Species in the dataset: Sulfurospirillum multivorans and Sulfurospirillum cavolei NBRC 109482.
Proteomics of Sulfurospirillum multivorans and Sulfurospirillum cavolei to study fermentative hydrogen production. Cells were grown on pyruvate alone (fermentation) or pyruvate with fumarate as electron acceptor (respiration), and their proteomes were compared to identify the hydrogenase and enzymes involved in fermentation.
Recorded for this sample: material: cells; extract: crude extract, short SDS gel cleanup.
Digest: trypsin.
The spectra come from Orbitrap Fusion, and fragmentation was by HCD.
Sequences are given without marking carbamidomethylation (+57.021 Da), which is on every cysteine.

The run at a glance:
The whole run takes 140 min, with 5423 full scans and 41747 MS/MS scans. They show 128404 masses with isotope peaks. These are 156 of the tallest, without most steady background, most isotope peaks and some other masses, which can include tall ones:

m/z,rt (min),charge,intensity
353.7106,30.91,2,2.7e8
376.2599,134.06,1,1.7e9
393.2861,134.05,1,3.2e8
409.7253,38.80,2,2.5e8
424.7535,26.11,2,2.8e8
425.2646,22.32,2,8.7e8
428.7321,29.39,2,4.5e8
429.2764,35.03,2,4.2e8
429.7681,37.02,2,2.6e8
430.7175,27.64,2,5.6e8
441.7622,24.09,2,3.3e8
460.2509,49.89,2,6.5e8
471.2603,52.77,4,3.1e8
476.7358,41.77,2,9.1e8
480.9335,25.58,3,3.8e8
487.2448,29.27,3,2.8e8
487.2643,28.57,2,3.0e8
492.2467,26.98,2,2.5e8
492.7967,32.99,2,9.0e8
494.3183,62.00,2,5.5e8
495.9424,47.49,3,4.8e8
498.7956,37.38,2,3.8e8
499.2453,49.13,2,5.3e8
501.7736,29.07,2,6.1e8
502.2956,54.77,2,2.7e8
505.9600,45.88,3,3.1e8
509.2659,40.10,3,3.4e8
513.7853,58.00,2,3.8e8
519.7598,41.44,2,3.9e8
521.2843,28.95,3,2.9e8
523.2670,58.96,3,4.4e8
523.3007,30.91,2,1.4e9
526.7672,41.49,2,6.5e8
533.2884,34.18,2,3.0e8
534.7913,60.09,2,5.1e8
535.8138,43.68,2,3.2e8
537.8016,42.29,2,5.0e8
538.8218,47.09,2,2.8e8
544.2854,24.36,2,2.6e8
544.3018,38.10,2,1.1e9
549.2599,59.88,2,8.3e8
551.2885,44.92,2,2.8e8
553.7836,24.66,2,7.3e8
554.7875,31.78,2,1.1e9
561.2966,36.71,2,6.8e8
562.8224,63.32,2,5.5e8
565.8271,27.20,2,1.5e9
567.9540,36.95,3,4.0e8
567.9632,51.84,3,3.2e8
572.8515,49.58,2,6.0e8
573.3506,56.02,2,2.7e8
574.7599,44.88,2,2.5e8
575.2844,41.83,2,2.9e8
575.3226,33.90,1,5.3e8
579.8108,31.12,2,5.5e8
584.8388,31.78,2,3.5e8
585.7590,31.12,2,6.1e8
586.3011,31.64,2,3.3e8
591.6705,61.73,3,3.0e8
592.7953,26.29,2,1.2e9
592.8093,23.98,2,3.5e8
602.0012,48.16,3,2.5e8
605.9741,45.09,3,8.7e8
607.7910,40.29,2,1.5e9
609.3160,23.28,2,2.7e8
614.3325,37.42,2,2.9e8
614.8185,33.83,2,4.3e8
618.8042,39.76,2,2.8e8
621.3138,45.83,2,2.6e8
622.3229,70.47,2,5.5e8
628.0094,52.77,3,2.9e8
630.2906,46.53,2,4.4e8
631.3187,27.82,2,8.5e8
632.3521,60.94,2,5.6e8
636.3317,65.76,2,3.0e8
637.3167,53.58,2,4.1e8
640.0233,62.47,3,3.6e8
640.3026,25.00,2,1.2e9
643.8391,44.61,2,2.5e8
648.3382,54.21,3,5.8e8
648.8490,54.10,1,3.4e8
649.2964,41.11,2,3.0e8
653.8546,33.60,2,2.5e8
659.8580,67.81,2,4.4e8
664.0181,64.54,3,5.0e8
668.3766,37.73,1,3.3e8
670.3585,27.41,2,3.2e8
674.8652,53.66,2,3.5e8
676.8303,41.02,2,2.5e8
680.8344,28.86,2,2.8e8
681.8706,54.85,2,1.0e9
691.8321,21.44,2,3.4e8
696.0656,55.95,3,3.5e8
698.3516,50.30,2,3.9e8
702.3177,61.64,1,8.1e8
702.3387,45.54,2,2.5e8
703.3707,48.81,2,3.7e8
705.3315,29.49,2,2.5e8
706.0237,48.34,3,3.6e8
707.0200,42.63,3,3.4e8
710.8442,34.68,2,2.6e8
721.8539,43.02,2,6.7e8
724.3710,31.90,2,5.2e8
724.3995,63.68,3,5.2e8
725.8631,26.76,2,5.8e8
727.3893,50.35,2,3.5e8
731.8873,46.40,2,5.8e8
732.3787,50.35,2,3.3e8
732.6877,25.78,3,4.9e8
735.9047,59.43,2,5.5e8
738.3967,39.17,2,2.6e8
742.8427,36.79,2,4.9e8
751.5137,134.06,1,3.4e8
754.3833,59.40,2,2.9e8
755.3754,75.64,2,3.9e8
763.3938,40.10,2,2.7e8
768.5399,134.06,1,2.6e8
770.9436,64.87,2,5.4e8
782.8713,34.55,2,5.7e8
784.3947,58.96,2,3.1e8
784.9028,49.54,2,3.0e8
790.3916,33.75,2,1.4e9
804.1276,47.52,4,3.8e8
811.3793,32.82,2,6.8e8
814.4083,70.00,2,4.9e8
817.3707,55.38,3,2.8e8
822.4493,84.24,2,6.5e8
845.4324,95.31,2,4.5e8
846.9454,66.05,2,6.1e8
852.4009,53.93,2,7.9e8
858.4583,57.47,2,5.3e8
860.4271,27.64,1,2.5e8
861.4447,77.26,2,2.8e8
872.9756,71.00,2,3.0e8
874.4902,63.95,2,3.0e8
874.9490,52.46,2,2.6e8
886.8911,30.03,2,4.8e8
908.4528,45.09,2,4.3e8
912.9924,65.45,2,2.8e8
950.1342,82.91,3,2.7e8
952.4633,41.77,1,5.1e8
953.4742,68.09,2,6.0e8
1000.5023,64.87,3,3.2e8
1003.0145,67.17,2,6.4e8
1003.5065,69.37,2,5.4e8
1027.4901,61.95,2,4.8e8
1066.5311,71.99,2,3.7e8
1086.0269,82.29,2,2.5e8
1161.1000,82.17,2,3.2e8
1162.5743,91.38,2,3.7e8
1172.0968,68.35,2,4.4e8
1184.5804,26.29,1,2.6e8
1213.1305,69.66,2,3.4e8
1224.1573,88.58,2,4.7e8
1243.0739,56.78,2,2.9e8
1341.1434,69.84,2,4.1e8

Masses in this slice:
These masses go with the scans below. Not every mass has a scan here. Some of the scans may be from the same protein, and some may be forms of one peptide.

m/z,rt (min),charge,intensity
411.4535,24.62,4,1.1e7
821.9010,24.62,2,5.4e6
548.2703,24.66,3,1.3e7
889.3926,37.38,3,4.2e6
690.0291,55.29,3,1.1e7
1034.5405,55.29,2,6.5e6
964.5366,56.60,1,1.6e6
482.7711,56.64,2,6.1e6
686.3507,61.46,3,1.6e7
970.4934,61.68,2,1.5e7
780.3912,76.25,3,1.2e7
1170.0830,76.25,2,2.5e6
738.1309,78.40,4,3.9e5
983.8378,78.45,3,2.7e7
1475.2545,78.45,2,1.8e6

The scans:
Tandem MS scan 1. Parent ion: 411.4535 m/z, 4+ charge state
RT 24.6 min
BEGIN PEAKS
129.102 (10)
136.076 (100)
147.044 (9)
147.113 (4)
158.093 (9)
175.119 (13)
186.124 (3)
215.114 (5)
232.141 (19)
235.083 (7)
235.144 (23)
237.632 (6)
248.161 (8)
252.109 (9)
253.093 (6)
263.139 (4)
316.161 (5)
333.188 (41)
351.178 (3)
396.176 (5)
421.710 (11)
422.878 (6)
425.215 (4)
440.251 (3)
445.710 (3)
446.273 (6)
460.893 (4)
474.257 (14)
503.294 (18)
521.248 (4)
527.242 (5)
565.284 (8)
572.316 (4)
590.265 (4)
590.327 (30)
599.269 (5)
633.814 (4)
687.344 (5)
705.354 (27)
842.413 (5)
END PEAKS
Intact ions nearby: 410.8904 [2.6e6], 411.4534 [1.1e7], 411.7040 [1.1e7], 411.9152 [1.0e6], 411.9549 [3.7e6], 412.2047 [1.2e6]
Matches:
1) YVNHSSLHDSGLTGR - 0.99
Source protein: Methionine adenosyltransferase (metK, A0AA86E0B5)
Peak labels:
| m/z | ion |
|---|---|
| 175.119 | y1+ |
| 232.141 | y2+ |
| 333.188 | y3+ |
| 446.273 | y4+ |
| 503.294 | y5+ |
| 590.327 | y6+ |
| 705.354 | y7+ |
| 842.413 | y8+ |
| 421.710 | y8++ |
| 565.284 | y11++ |
| 633.814 | y12++ |
| 422.878 | y12+++ |
| 460.893 | y13+++ |
| 263.139 | b2+ |
| 527.242 | b9++ |
| 599.269 | b11++ |
| 158.093 | y1-NH3+ |
| 215.114 | y2-NH3+ |
| 316.161 | y3-NH3+ |
| 572.316 | y6-H2O+ |
| 687.344 | y7-H2O+ |
| 590.265 | b11-H2O++ |
| 235.144 | a2+ |
| 252.109 | int(NH) |
| 253.093 | int(HD) |
| 351.178 | int(VNH) |
| 425.215 | int(HSSL) |
| 136.076 | imm(Y) |

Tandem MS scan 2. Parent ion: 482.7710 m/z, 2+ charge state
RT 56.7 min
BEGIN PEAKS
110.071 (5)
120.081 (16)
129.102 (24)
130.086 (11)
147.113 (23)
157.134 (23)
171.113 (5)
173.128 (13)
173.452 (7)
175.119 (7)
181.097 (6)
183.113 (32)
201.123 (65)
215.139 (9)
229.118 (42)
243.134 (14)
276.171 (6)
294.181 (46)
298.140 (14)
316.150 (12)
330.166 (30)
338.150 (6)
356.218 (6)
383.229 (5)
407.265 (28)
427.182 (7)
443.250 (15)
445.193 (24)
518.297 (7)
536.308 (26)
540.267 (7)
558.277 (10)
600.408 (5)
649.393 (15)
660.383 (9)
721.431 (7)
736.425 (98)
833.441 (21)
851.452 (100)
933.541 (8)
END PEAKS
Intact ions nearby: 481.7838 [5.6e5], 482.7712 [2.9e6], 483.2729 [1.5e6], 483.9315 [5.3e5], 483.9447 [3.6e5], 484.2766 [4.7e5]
Matches:
1) LDSLELFK - 0.99
Source protein: Methionine adenosyltransferase (metK, A0AA86E0B5)
Peak labels:
| m/z | ion |
|---|---|
| 147.113 | y1+ |
| 294.181 | y2+ |
| 407.265 | y3+ |
| 536.308 | y4+ |
| 649.393 | y5+ |
| 736.425 | y6+ |
| 851.452 | y7+ |
| 229.118 | b2+ |
| 316.150 | b3+ |
| 558.277 | b5+ |
| 129.102 | y1-H2O+ |
| 130.086 | y1-NH3+ |
| 276.171 | y2-H2O+ |
| 518.297 | y4-H2O+ |
| 833.441 | y7-H2O+ |
| 298.140 | b3-H2O+ |
| 540.267 | b5-H2O+ |
| 201.123 | a2+ |
| 215.139 | int(LE-CO) |
| 243.134 | int(LE) |
| 330.166 | int(SLE) |
| 356.218 | int(LEL) |
| 443.250 | int(SLEL) |
| 445.193 | int(DSLE) |
| 120.081 | imm(F) |

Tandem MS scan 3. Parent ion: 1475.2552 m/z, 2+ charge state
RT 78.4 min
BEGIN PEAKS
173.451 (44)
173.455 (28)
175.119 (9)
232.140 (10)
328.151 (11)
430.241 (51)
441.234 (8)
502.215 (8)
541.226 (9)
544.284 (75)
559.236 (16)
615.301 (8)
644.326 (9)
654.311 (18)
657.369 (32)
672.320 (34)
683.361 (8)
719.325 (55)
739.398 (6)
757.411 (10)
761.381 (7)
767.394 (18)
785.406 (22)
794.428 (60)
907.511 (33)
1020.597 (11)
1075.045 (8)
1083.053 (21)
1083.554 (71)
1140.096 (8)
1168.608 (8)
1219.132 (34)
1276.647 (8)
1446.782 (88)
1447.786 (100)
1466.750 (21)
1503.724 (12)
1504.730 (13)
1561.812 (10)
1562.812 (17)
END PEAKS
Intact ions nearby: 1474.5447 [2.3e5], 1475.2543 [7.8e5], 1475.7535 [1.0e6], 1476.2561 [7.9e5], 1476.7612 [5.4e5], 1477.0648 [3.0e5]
Matches:
1) GLIDDTGLPTELYDPNNTIIHINPTGR - 0.99
Source protein: Methionine adenosyltransferase (metK, A0AA86E0B5)
Peak labels:
| m/z | ion |
|---|---|
| 175.119 | y1+ |
| 232.140 | y2+ |
| 430.241 | y4+ |
| 544.284 | y5+ |
| 657.369 | y6+ |
| 794.428 | y7+ |
| 907.511 | y8+ |
| 1020.597 | y9+ |
| 1446.782 | y13+ |
| 1561.812 | y14+ |
| 1083.053 | y19++ |
| 615.301 | b6+ |
| 672.320 | b7+ |
| 785.406 | b8+ |
| 1503.724 | b14+ |
| 654.311 | b7-H2O+ |
| 767.394 | b8-H2O+ |
| 644.326 | a7+ |
| 757.411 | a8+ |
| 1466.750 | precursor-NH3++ |
| 328.151 | int(PTE) |
| 441.234 | int(LPTE) |
| 719.325 | int(PTELYD) |
| 1447.786 | y13+ isotope |
| 1504.730 | b14+ isotope |
| 1562.812 | y14+ isotope |

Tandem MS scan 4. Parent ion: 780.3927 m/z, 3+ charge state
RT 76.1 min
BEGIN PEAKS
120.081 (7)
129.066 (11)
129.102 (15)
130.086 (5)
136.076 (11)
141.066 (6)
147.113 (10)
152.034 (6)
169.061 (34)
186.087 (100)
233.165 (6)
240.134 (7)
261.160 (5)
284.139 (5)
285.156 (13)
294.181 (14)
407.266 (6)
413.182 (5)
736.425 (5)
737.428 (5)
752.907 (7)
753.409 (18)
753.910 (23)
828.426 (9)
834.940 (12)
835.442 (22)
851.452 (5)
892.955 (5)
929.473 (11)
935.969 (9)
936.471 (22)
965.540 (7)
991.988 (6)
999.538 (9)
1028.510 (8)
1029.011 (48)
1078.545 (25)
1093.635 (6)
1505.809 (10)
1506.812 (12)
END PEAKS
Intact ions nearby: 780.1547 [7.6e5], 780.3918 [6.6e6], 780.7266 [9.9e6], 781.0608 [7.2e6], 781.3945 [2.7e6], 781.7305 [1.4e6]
Compared with scan 2, this peptide measures about 1374.63 Da heavier. Shared peaks include that scan's y1+, y2+, y3+, y6+ and y7+.
Matches:
1) GQVGQSDYPWEKLDSLELFK - 0.90
Source protein: Methionine adenosyltransferase (metK, A0AA86E0B5)
Peak labels:
| m/z | ion |
|---|---|
| 147.113 | y1+ |
| 294.181 | y2+ |
| 407.266 | y3+ |
| 736.425 | y6+ |
| 851.452 | y7+ |
| 752.907 | y12++ |
| 186.087 | b2+ |
| 285.156 | b3+ |
| 129.102 | y1-H2O+ |
| 130.086 | y1-NH3+ |
| 169.061 | b2-NH3+ |
| 413.182 | int(PWE) |
| 120.081 | imm(F) |
| 136.076 | imm(Y) |

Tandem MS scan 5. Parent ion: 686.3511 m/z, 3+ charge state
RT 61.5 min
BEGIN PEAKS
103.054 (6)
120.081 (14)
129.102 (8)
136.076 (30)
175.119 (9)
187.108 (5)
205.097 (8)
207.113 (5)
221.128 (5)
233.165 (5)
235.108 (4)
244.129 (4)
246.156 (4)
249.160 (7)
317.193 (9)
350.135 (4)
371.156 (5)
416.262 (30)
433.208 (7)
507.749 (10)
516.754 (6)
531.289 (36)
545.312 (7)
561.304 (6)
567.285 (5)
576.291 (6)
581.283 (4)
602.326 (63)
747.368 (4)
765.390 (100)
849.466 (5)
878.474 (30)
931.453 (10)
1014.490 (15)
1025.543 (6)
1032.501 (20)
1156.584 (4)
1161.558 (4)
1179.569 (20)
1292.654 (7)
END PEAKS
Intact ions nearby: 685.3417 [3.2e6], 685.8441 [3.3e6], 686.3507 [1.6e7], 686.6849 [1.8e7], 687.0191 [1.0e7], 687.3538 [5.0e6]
Matches:
1) FGLDKPSGETFLYADVAAR - 0.99
Source protein: Methionine adenosyltransferase (metK, A0AA86E0B5)
Peak labels:
| m/z | ion |
|---|---|
| 175.119 | y1+ |
| 246.156 | y2+ |
| 317.193 | y3+ |
| 416.262 | y4+ |
| 531.289 | y5+ |
| 602.326 | y6+ |
| 765.390 | y7+ |
| 878.474 | y8+ |
| 1025.543 | y9+ |
| 205.097 | b2+ |
| 433.208 | b4+ |
| 561.304 | b5+ |
| 931.453 | b9+ |
| 1032.501 | b10+ |
| 516.754 | b10++ |
| 1179.569 | b11+ |
| 1292.654 | b12+ |
| 1014.490 | b10-H2O+ |
| 507.749 | b10-H2O++ |
| 1161.558 | b11-H2O+ |
| 581.283 | b11-H2O++ |
| 207.113 | int(YA-CO) |
| 235.108 | int(YA) |
| 244.129 | int(DK) |
| 350.135 | int(YAD) |
| 371.156 | int(PSGE) |
| 120.081 | imm(F) |
| 136.076 | imm(Y) |

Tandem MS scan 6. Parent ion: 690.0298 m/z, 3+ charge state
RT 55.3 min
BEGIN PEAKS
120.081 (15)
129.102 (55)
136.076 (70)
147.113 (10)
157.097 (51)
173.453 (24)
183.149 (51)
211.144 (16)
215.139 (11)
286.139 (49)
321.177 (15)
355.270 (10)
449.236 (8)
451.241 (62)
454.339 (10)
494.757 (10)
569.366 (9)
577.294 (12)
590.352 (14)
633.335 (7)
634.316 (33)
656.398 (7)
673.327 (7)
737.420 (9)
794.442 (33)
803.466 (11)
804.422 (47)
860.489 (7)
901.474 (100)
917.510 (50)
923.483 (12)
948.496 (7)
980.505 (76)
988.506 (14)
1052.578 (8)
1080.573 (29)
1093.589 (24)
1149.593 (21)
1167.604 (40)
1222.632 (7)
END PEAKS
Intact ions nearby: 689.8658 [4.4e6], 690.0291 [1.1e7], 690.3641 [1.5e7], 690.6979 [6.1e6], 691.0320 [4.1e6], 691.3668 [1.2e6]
Matches:
1) KLIVDSFGGYSPIGGGAQSSK - 0.99
Source protein: Methionine adenosyltransferase (metK, A0AA86E0B5)
Peak labels:
| m/z | ion |
|---|---|
| 147.113 | y1+ |
| 321.177 | y3+ |
| 449.236 | y4+ |
| 577.294 | y6+ |
| 634.316 | y7+ |
| 804.422 | y9+ |
| 901.474 | y10+ |
| 451.241 | y10++ |
| 988.506 | y11+ |
| 494.757 | y11++ |
| 355.270 | b3+ |
| 454.339 | b4+ |
| 569.366 | b5+ |
| 656.398 | b6+ |
| 803.466 | b7+ |
| 860.489 | b8+ |
| 917.510 | b9+ |
| 1080.573 | b10+ |
| 1167.604 | b11+ |
| 129.102 | y1-H2O+ |
| 673.327 | y8-H2O+ |
| 1149.593 | b11-H2O+ |
| 1052.578 | a10+ |
| 183.149 | int(PI-CO) |
| 211.144 | int(PI) |
| 120.081 | imm(F) |
| 136.076 | imm(Y) |

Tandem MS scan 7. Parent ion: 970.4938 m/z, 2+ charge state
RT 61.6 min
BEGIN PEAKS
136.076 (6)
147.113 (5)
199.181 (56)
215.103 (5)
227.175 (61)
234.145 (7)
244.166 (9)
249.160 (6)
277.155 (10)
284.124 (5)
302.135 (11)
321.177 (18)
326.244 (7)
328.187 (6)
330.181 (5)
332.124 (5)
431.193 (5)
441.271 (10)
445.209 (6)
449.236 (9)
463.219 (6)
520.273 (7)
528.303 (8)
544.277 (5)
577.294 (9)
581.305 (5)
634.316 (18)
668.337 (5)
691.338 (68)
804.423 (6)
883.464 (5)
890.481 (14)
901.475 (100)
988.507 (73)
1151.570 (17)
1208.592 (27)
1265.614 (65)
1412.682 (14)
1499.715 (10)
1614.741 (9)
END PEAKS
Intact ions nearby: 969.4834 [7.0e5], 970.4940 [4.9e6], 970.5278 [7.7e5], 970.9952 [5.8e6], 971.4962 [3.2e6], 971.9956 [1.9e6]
Relative to scan 6, this peptide measures about 128.09 Da lighter. Recurring here: scan 6's y1+, y3+, y4+, y6+, y7+, y9+, y10+ and y11+. Shifted by that mass: that scan's b3+ to 227.175 (b2+ here), b4+ to 326.244 (b3+ here), b5+ to 441.271 (b4+ here), b6+ to 528.303 (b5+ here).
Matches:
1) LIVDSFGGYSPIGGGAQSSK - 0.99
Source protein: Methionine adenosyltransferase (metK, A0AA86E0B5)
Peak labels:
| m/z | ion |
|---|---|
| 147.113 | y1+ |
| 234.145 | y2+ |
| 321.177 | y3+ |
| 449.236 | y4+ |
| 520.273 | y5+ |
| 577.294 | y6+ |
| 634.316 | y7+ |
| 691.338 | y8+ |
| 804.423 | y9+ |
| 901.475 | y10+ |
| 988.507 | y11+ |
| 1151.570 | y12+ |
| 1208.592 | y13+ |
| 1265.614 | y14+ |
| 1412.682 | y15+ |
| 1499.715 | y16+ |
| 1614.741 | y17+ |
| 227.175 | b2+ |
| 326.244 | b3+ |
| 441.271 | b4+ |
| 528.303 | b5+ |
| 883.464 | y10-H2O+ |
| 199.181 | a2+ |
| 215.103 | int(VD) |
| 284.124 | int(VDS-H2O) |
| 302.135 | int(VDS) |
| 328.187 | int(IVD) |
| 136.076 | imm(Y) |

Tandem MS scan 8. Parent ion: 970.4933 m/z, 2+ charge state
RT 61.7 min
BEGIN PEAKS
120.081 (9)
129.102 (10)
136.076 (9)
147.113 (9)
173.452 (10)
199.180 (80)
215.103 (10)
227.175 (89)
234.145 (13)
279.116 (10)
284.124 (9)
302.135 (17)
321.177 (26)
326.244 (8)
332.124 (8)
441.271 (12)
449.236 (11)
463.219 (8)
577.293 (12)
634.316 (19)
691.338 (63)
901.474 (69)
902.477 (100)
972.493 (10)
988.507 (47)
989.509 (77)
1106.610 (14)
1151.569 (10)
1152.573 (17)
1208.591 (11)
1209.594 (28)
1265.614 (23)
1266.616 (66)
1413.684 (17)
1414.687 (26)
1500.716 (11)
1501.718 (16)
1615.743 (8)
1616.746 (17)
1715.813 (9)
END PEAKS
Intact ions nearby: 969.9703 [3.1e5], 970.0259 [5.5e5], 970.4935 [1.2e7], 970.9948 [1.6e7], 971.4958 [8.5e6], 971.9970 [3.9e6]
The same precursor as scan 7 and at about the same time. Shared peaks include scan 7's y6+, y7+, y8+, y10+, y11+, y12+, y13+ and y14+.
Matches:
1) LIVDSFGGYSPIGGGAQSSK - 0.99
Source protein: Methionine adenosyltransferase (metK, A0AA86E0B5)
Peak labels:
| m/z | ion |
|---|---|
| 147.113 | y1+ |
| 234.145 | y2+ |
| 321.177 | y3+ |
| 449.236 | y4+ |
| 577.293 | y6+ |
| 634.316 | y7+ |
| 691.338 | y8+ |
| 901.474 | y10+ |
| 988.507 | y11+ |
| 1151.569 | y12+ |
| 1208.591 | y13+ |
| 1265.614 | y14+ |
| 227.175 | b2+ |
| 326.244 | b3+ |
| 441.271 | b4+ |
| 129.102 | y1-H2O+ |
| 199.180 | a2+ |
| 215.103 | int(VD) |
| 284.124 | int(VDS-H2O) |
| 302.135 | int(VDS) |
| 120.081 | imm(F) |
| 136.076 | imm(Y) |

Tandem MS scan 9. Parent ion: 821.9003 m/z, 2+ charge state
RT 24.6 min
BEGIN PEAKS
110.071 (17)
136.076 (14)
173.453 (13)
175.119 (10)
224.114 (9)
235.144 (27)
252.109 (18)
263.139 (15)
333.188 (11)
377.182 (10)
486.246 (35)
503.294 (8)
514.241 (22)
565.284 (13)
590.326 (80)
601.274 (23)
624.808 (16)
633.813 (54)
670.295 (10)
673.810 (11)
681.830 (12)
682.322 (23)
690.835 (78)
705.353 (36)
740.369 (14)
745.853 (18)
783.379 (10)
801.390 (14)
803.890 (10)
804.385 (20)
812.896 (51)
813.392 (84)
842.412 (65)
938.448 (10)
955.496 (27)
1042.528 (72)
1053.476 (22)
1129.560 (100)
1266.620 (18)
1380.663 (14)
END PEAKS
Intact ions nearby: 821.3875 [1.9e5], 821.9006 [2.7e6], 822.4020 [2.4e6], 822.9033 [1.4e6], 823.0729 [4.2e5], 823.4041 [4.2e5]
The same neutral mass as scan 1, in a different charge state and at about the same time. Recurring here: that scan's y1+, y3+, y5+, y6+, y7+, y8+, y11++ and y12++.
Matches:
1) YVNHSSLHDSGLTGR - 0.99
Source protein: Methionine adenosyltransferase (metK, A0AA86E0B5)
Peak labels:
| m/z | ion |
|---|---|
| 175.119 | y1+ |
| 333.188 | y3+ |
| 503.294 | y5+ |
| 590.326 | y6+ |
| 705.353 | y7+ |
| 842.412 | y8+ |
| 955.496 | y9+ |
| 1042.528 | y10+ |
| 1129.560 | y11+ |
| 565.284 | y11++ |
| 1266.620 | y12+ |
| 633.813 | y12++ |
| 1380.663 | y13+ |
| 690.835 | y13++ |
| 740.369 | y14++ |
| 263.139 | b2+ |
| 377.182 | b3+ |
| 514.241 | b4+ |
| 601.274 | b5+ |
| 801.390 | b7+ |
| 938.448 | b8+ |
| 1053.476 | b9+ |
| 624.808 | y12-H2O++ |
| 681.830 | y13-H2O++ |
| 682.322 | y13-NH3++ |
| 670.295 | b6-H2O+ |
| 783.379 | b7-H2O+ |
| 235.144 | a2+ |
| 486.246 | a4+ |
| 812.896 | precursor-H2O++ |
| 813.392 | precursor-NH3++ |
| 224.114 | int(NH-CO) |
| 252.109 | int(NH) |
| 110.071 | imm(H) |
| 136.076 | imm(Y) |

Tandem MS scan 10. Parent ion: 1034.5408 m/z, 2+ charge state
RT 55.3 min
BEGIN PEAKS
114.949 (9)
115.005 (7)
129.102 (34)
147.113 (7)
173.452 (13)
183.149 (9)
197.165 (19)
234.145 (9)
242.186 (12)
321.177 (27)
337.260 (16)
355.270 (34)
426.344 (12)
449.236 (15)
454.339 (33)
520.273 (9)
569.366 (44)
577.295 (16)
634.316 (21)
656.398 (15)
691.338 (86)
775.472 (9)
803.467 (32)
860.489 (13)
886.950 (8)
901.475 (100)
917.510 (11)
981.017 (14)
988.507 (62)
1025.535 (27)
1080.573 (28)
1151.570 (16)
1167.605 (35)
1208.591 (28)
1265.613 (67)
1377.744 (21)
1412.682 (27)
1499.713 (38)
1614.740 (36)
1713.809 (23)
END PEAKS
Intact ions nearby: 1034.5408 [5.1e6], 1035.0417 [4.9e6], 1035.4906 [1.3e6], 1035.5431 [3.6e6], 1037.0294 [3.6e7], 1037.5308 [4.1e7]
Same neutral mass as scan 6, in a different charge state and at about the same time. Recurring here: that scan's b11+, y1+, y3+, y4+, y6+, y7+, y10+ and y11+.
Matches:
1) KLIVDSFGGYSPIGGGAQSSK - 0.99
Source protein: Methionine adenosyltransferase (metK, A0AA86E0B5)
Peak labels:
| m/z | ion |
|---|---|
| 147.113 | y1+ |
| 234.145 | y2+ |
| 321.177 | y3+ |
| 449.236 | y4+ |
| 520.273 | y5+ |
| 577.295 | y6+ |
| 634.316 | y7+ |
| 691.338 | y8+ |
| 901.475 | y10+ |
| 988.507 | y11+ |
| 1151.570 | y12+ |
| 1208.591 | y13+ |
| 1265.613 | y14+ |
| 1412.682 | y15+ |
| 1499.713 | y16+ |
| 1614.740 | y17+ |
| 1713.809 | y18+ |
| 242.186 | b2+ |
| 355.270 | b3+ |
| 454.339 | b4+ |
| 569.366 | b5+ |
| 656.398 | b6+ |
| 803.467 | b7+ |
| 860.489 | b8+ |
| 917.510 | b9+ |
| 1080.573 | b10+ |
| 1167.605 | b11+ |
| 1377.744 | b13+ |
| 129.102 | y1-H2O+ |
| 337.260 | b3-H2O+ |
| 426.344 | a4+ |
| 775.472 | a7+ |
| 1025.535 | precursor-H2O++ |

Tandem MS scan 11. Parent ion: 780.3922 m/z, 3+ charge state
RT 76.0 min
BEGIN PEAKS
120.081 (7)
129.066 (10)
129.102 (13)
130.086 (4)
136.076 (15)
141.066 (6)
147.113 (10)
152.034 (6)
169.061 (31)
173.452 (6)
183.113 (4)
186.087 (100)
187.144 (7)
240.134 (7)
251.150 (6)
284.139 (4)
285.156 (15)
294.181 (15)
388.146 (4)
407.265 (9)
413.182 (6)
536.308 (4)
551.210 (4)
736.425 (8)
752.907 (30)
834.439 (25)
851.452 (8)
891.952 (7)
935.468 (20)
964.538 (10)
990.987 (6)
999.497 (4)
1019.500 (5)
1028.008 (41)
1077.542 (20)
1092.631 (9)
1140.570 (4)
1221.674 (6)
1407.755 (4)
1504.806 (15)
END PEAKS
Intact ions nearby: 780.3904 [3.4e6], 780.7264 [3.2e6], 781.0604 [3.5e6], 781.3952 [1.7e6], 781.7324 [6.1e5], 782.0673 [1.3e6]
The same precursor as scan 4 and at about the same time. The peaks in common include scan 4's b2+, b3+, y1+, y2+, y3+, y6+, y7+ and y12++.
Matches:
1) GQVGQSDYPWEKLDSLELFK - 0.99
Source protein: Methionine adenosyltransferase (metK, A0AA86E0B5)
Peak labels:
| m/z | ion |
|---|---|
| 147.113 | y1+ |
| 294.181 | y2+ |
| 407.265 | y3+ |
| 536.308 | y4+ |
| 736.425 | y6+ |
| 851.452 | y7+ |
| 964.538 | y8+ |
| 1092.631 | y9+ |
| 1221.674 | y10+ |
| 1407.755 | y11+ |
| 1504.806 | y12+ |
| 752.907 | y12++ |
| 834.439 | y13++ |
| 891.952 | y14++ |
| 935.468 | y15++ |
| 999.497 | y16++ |
| 1028.008 | y17++ |
| 1077.542 | y18++ |
| 186.087 | b2+ |
| 285.156 | b3+ |
| 129.102 | y1-H2O+ |
| 130.086 | y1-NH3+ |
| 990.987 | y16-NH3++ |
| 1019.500 | y17-NH3++ |
| 169.061 | b2-NH3+ |
| 284.139 | int(PW) |
| 388.146 | int(GQSD) |
| 413.182 | int(PWE) |
| 120.081 | imm(F) |
| 136.076 | imm(Y) |

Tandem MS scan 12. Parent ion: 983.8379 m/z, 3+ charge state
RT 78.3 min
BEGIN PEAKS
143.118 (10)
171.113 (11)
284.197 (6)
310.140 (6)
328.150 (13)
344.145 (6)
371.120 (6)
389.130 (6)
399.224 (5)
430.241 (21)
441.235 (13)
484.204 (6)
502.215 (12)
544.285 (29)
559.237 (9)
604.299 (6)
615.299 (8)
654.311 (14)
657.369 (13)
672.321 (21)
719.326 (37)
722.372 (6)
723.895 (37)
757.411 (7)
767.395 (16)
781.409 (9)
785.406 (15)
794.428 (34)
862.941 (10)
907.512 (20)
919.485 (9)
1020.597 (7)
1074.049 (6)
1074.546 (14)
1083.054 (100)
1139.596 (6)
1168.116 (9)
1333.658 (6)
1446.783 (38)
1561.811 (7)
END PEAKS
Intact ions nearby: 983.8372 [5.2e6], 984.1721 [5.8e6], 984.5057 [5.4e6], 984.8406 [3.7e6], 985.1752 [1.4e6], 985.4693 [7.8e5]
Same neutral mass as scan 3, in a different charge state and at about the same time. Shared peaks include scan 3's y5+, y6+, y7+, y8+, y9+, y13+, y14+ and y19++.
Matches:
1) GLIDDTGLPTELYDPNNTIIHINPTGR - 0.99
Source protein: Methionine adenosyltransferase (metK, A0AA86E0B5)
Peak labels:
| m/z | ion |
|---|---|
| 430.241 | y4+ |
| 544.285 | y5+ |
| 657.369 | y6+ |
| 794.428 | y7+ |
| 907.512 | y8+ |
| 1020.597 | y9+ |
| 1446.783 | y13+ |
| 723.895 | y13++ |
| 1561.811 | y14+ |
| 781.409 | y14++ |
| 862.941 | y15++ |
| 919.485 | y16++ |
| 1083.054 | y19++ |
| 1139.596 | y20++ |
| 1168.116 | y21++ |
| 1333.658 | y24++ |
| 171.113 | b2+ |
| 284.197 | b3+ |
| 399.224 | b4+ |
| 615.299 | b6+ |
| 672.321 | b7+ |
| 785.406 | b8+ |
| 1074.049 | y19-H2O++ |
| 1074.546 | y19-NH3++ |
| 654.311 | b7-H2O+ |
| 767.395 | b8-H2O+ |
| 143.118 | a2+ |
| 757.411 | a8+ |
| 310.140 | int(PTE-H2O) |
| 328.150 | int(PTE) |
| 344.145 | int(IDD) |
| 389.130 | int(DDTG) |
| 441.235 | int(LPTE) |
| 604.299 | int(PTELY) |
| 719.326 | int(PTELYD) |

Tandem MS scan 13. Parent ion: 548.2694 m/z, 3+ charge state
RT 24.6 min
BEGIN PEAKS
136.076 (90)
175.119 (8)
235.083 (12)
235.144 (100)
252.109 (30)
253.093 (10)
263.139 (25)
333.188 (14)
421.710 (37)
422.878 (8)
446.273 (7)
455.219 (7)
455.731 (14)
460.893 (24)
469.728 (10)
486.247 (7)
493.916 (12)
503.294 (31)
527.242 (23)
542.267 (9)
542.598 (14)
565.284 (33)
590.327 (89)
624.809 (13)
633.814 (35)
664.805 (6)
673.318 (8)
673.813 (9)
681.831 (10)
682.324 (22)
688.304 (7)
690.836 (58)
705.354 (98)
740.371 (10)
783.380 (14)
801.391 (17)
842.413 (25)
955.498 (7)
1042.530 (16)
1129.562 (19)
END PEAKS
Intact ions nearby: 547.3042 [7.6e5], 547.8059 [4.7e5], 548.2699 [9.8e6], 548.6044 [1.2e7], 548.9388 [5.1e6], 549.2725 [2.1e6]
Same neutral mass as scan 9, in a different charge state and at about the same time. The peaks in common include that scan's y8+, y9+, y10+, y11+, y11++, y12++, y13++ and y14++.
Matches:
1) YVNHSSLHDSGLTGR - 0.99
Source protein: Methionine adenosyltransferase (metK, A0AA86E0B5)
Peak labels:
| m/z | ion |
|---|---|
| 175.119 | y1+ |
| 333.188 | y3+ |
| 446.273 | y4+ |
| 503.294 | y5+ |
| 590.327 | y6+ |
| 705.354 | y7+ |
| 842.413 | y8+ |
| 421.710 | y8++ |
| 955.498 | y9+ |
| 1042.530 | y10+ |
| 1129.562 | y11+ |
| 565.284 | y11++ |
| 633.814 | y12++ |
| 422.878 | y12+++ |
| 690.836 | y13++ |
| 460.893 | y13+++ |
| 740.371 | y14++ |
| 493.916 | y14+++ |
| 263.139 | b2+ |
| 688.304 | b6+ |
| 801.391 | b7+ |
| 469.728 | b8++ |
| 527.242 | b9++ |
| 624.809 | y12-H2O++ |
| 681.831 | y13-H2O++ |
| 682.324 | y13-NH3++ |
| 783.380 | b7-H2O+ |
| 235.144 | a2+ |
| 542.267 | precursor-H2O+++ |
| 542.598 | precursor-NH3+++ |
| 252.109 | int(NH) |
| 253.093 | int(HD) |
| 136.076 | imm(Y) |

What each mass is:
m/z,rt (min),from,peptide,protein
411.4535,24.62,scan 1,YVNHSSLHDSGLTGR,metK
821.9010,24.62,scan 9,YVNHSSLHDSGLTGR,metK
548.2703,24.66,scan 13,YVNHSSLHDSGLTGR,metK
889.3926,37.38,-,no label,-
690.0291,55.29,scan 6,KLIVDSFGGYSPIGGGAQSSK,metK
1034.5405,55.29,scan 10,KLIVDSFGGYSPIGGGAQSSK,metK
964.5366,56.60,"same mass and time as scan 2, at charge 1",LDSLELFK,metK
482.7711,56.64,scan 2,LDSLELFK,metK
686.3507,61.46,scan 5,FGLDKPSGETFLYADVAAR,metK
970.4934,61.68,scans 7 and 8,LIVDSFGGYSPIGGGAQSSK,metK
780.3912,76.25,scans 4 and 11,GQVGQSDYPWEKLDSLELFK,metK
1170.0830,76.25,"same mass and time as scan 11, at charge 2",GQVGQSDYPWEKLDSLELFK,metK
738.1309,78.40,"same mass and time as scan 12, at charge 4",GLIDDTGLPTELYDPNNTIIHINPTGR,metK
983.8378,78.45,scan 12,GLIDDTGLPTELYDPNNTIIHINPTGR,metK
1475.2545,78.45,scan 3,GLIDDTGLPTELYDPNNTIIHINPTGR,metK

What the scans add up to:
- Scans 1, 2, 3, 4, 5, 6, 7, 8, 9, 10, 11, 12 and 13: 7 peptides of Methionine adenosyltransferase (metK, A0AA86E0B5). These scans cover residues 220-282 and 362-400 of its 404 residues.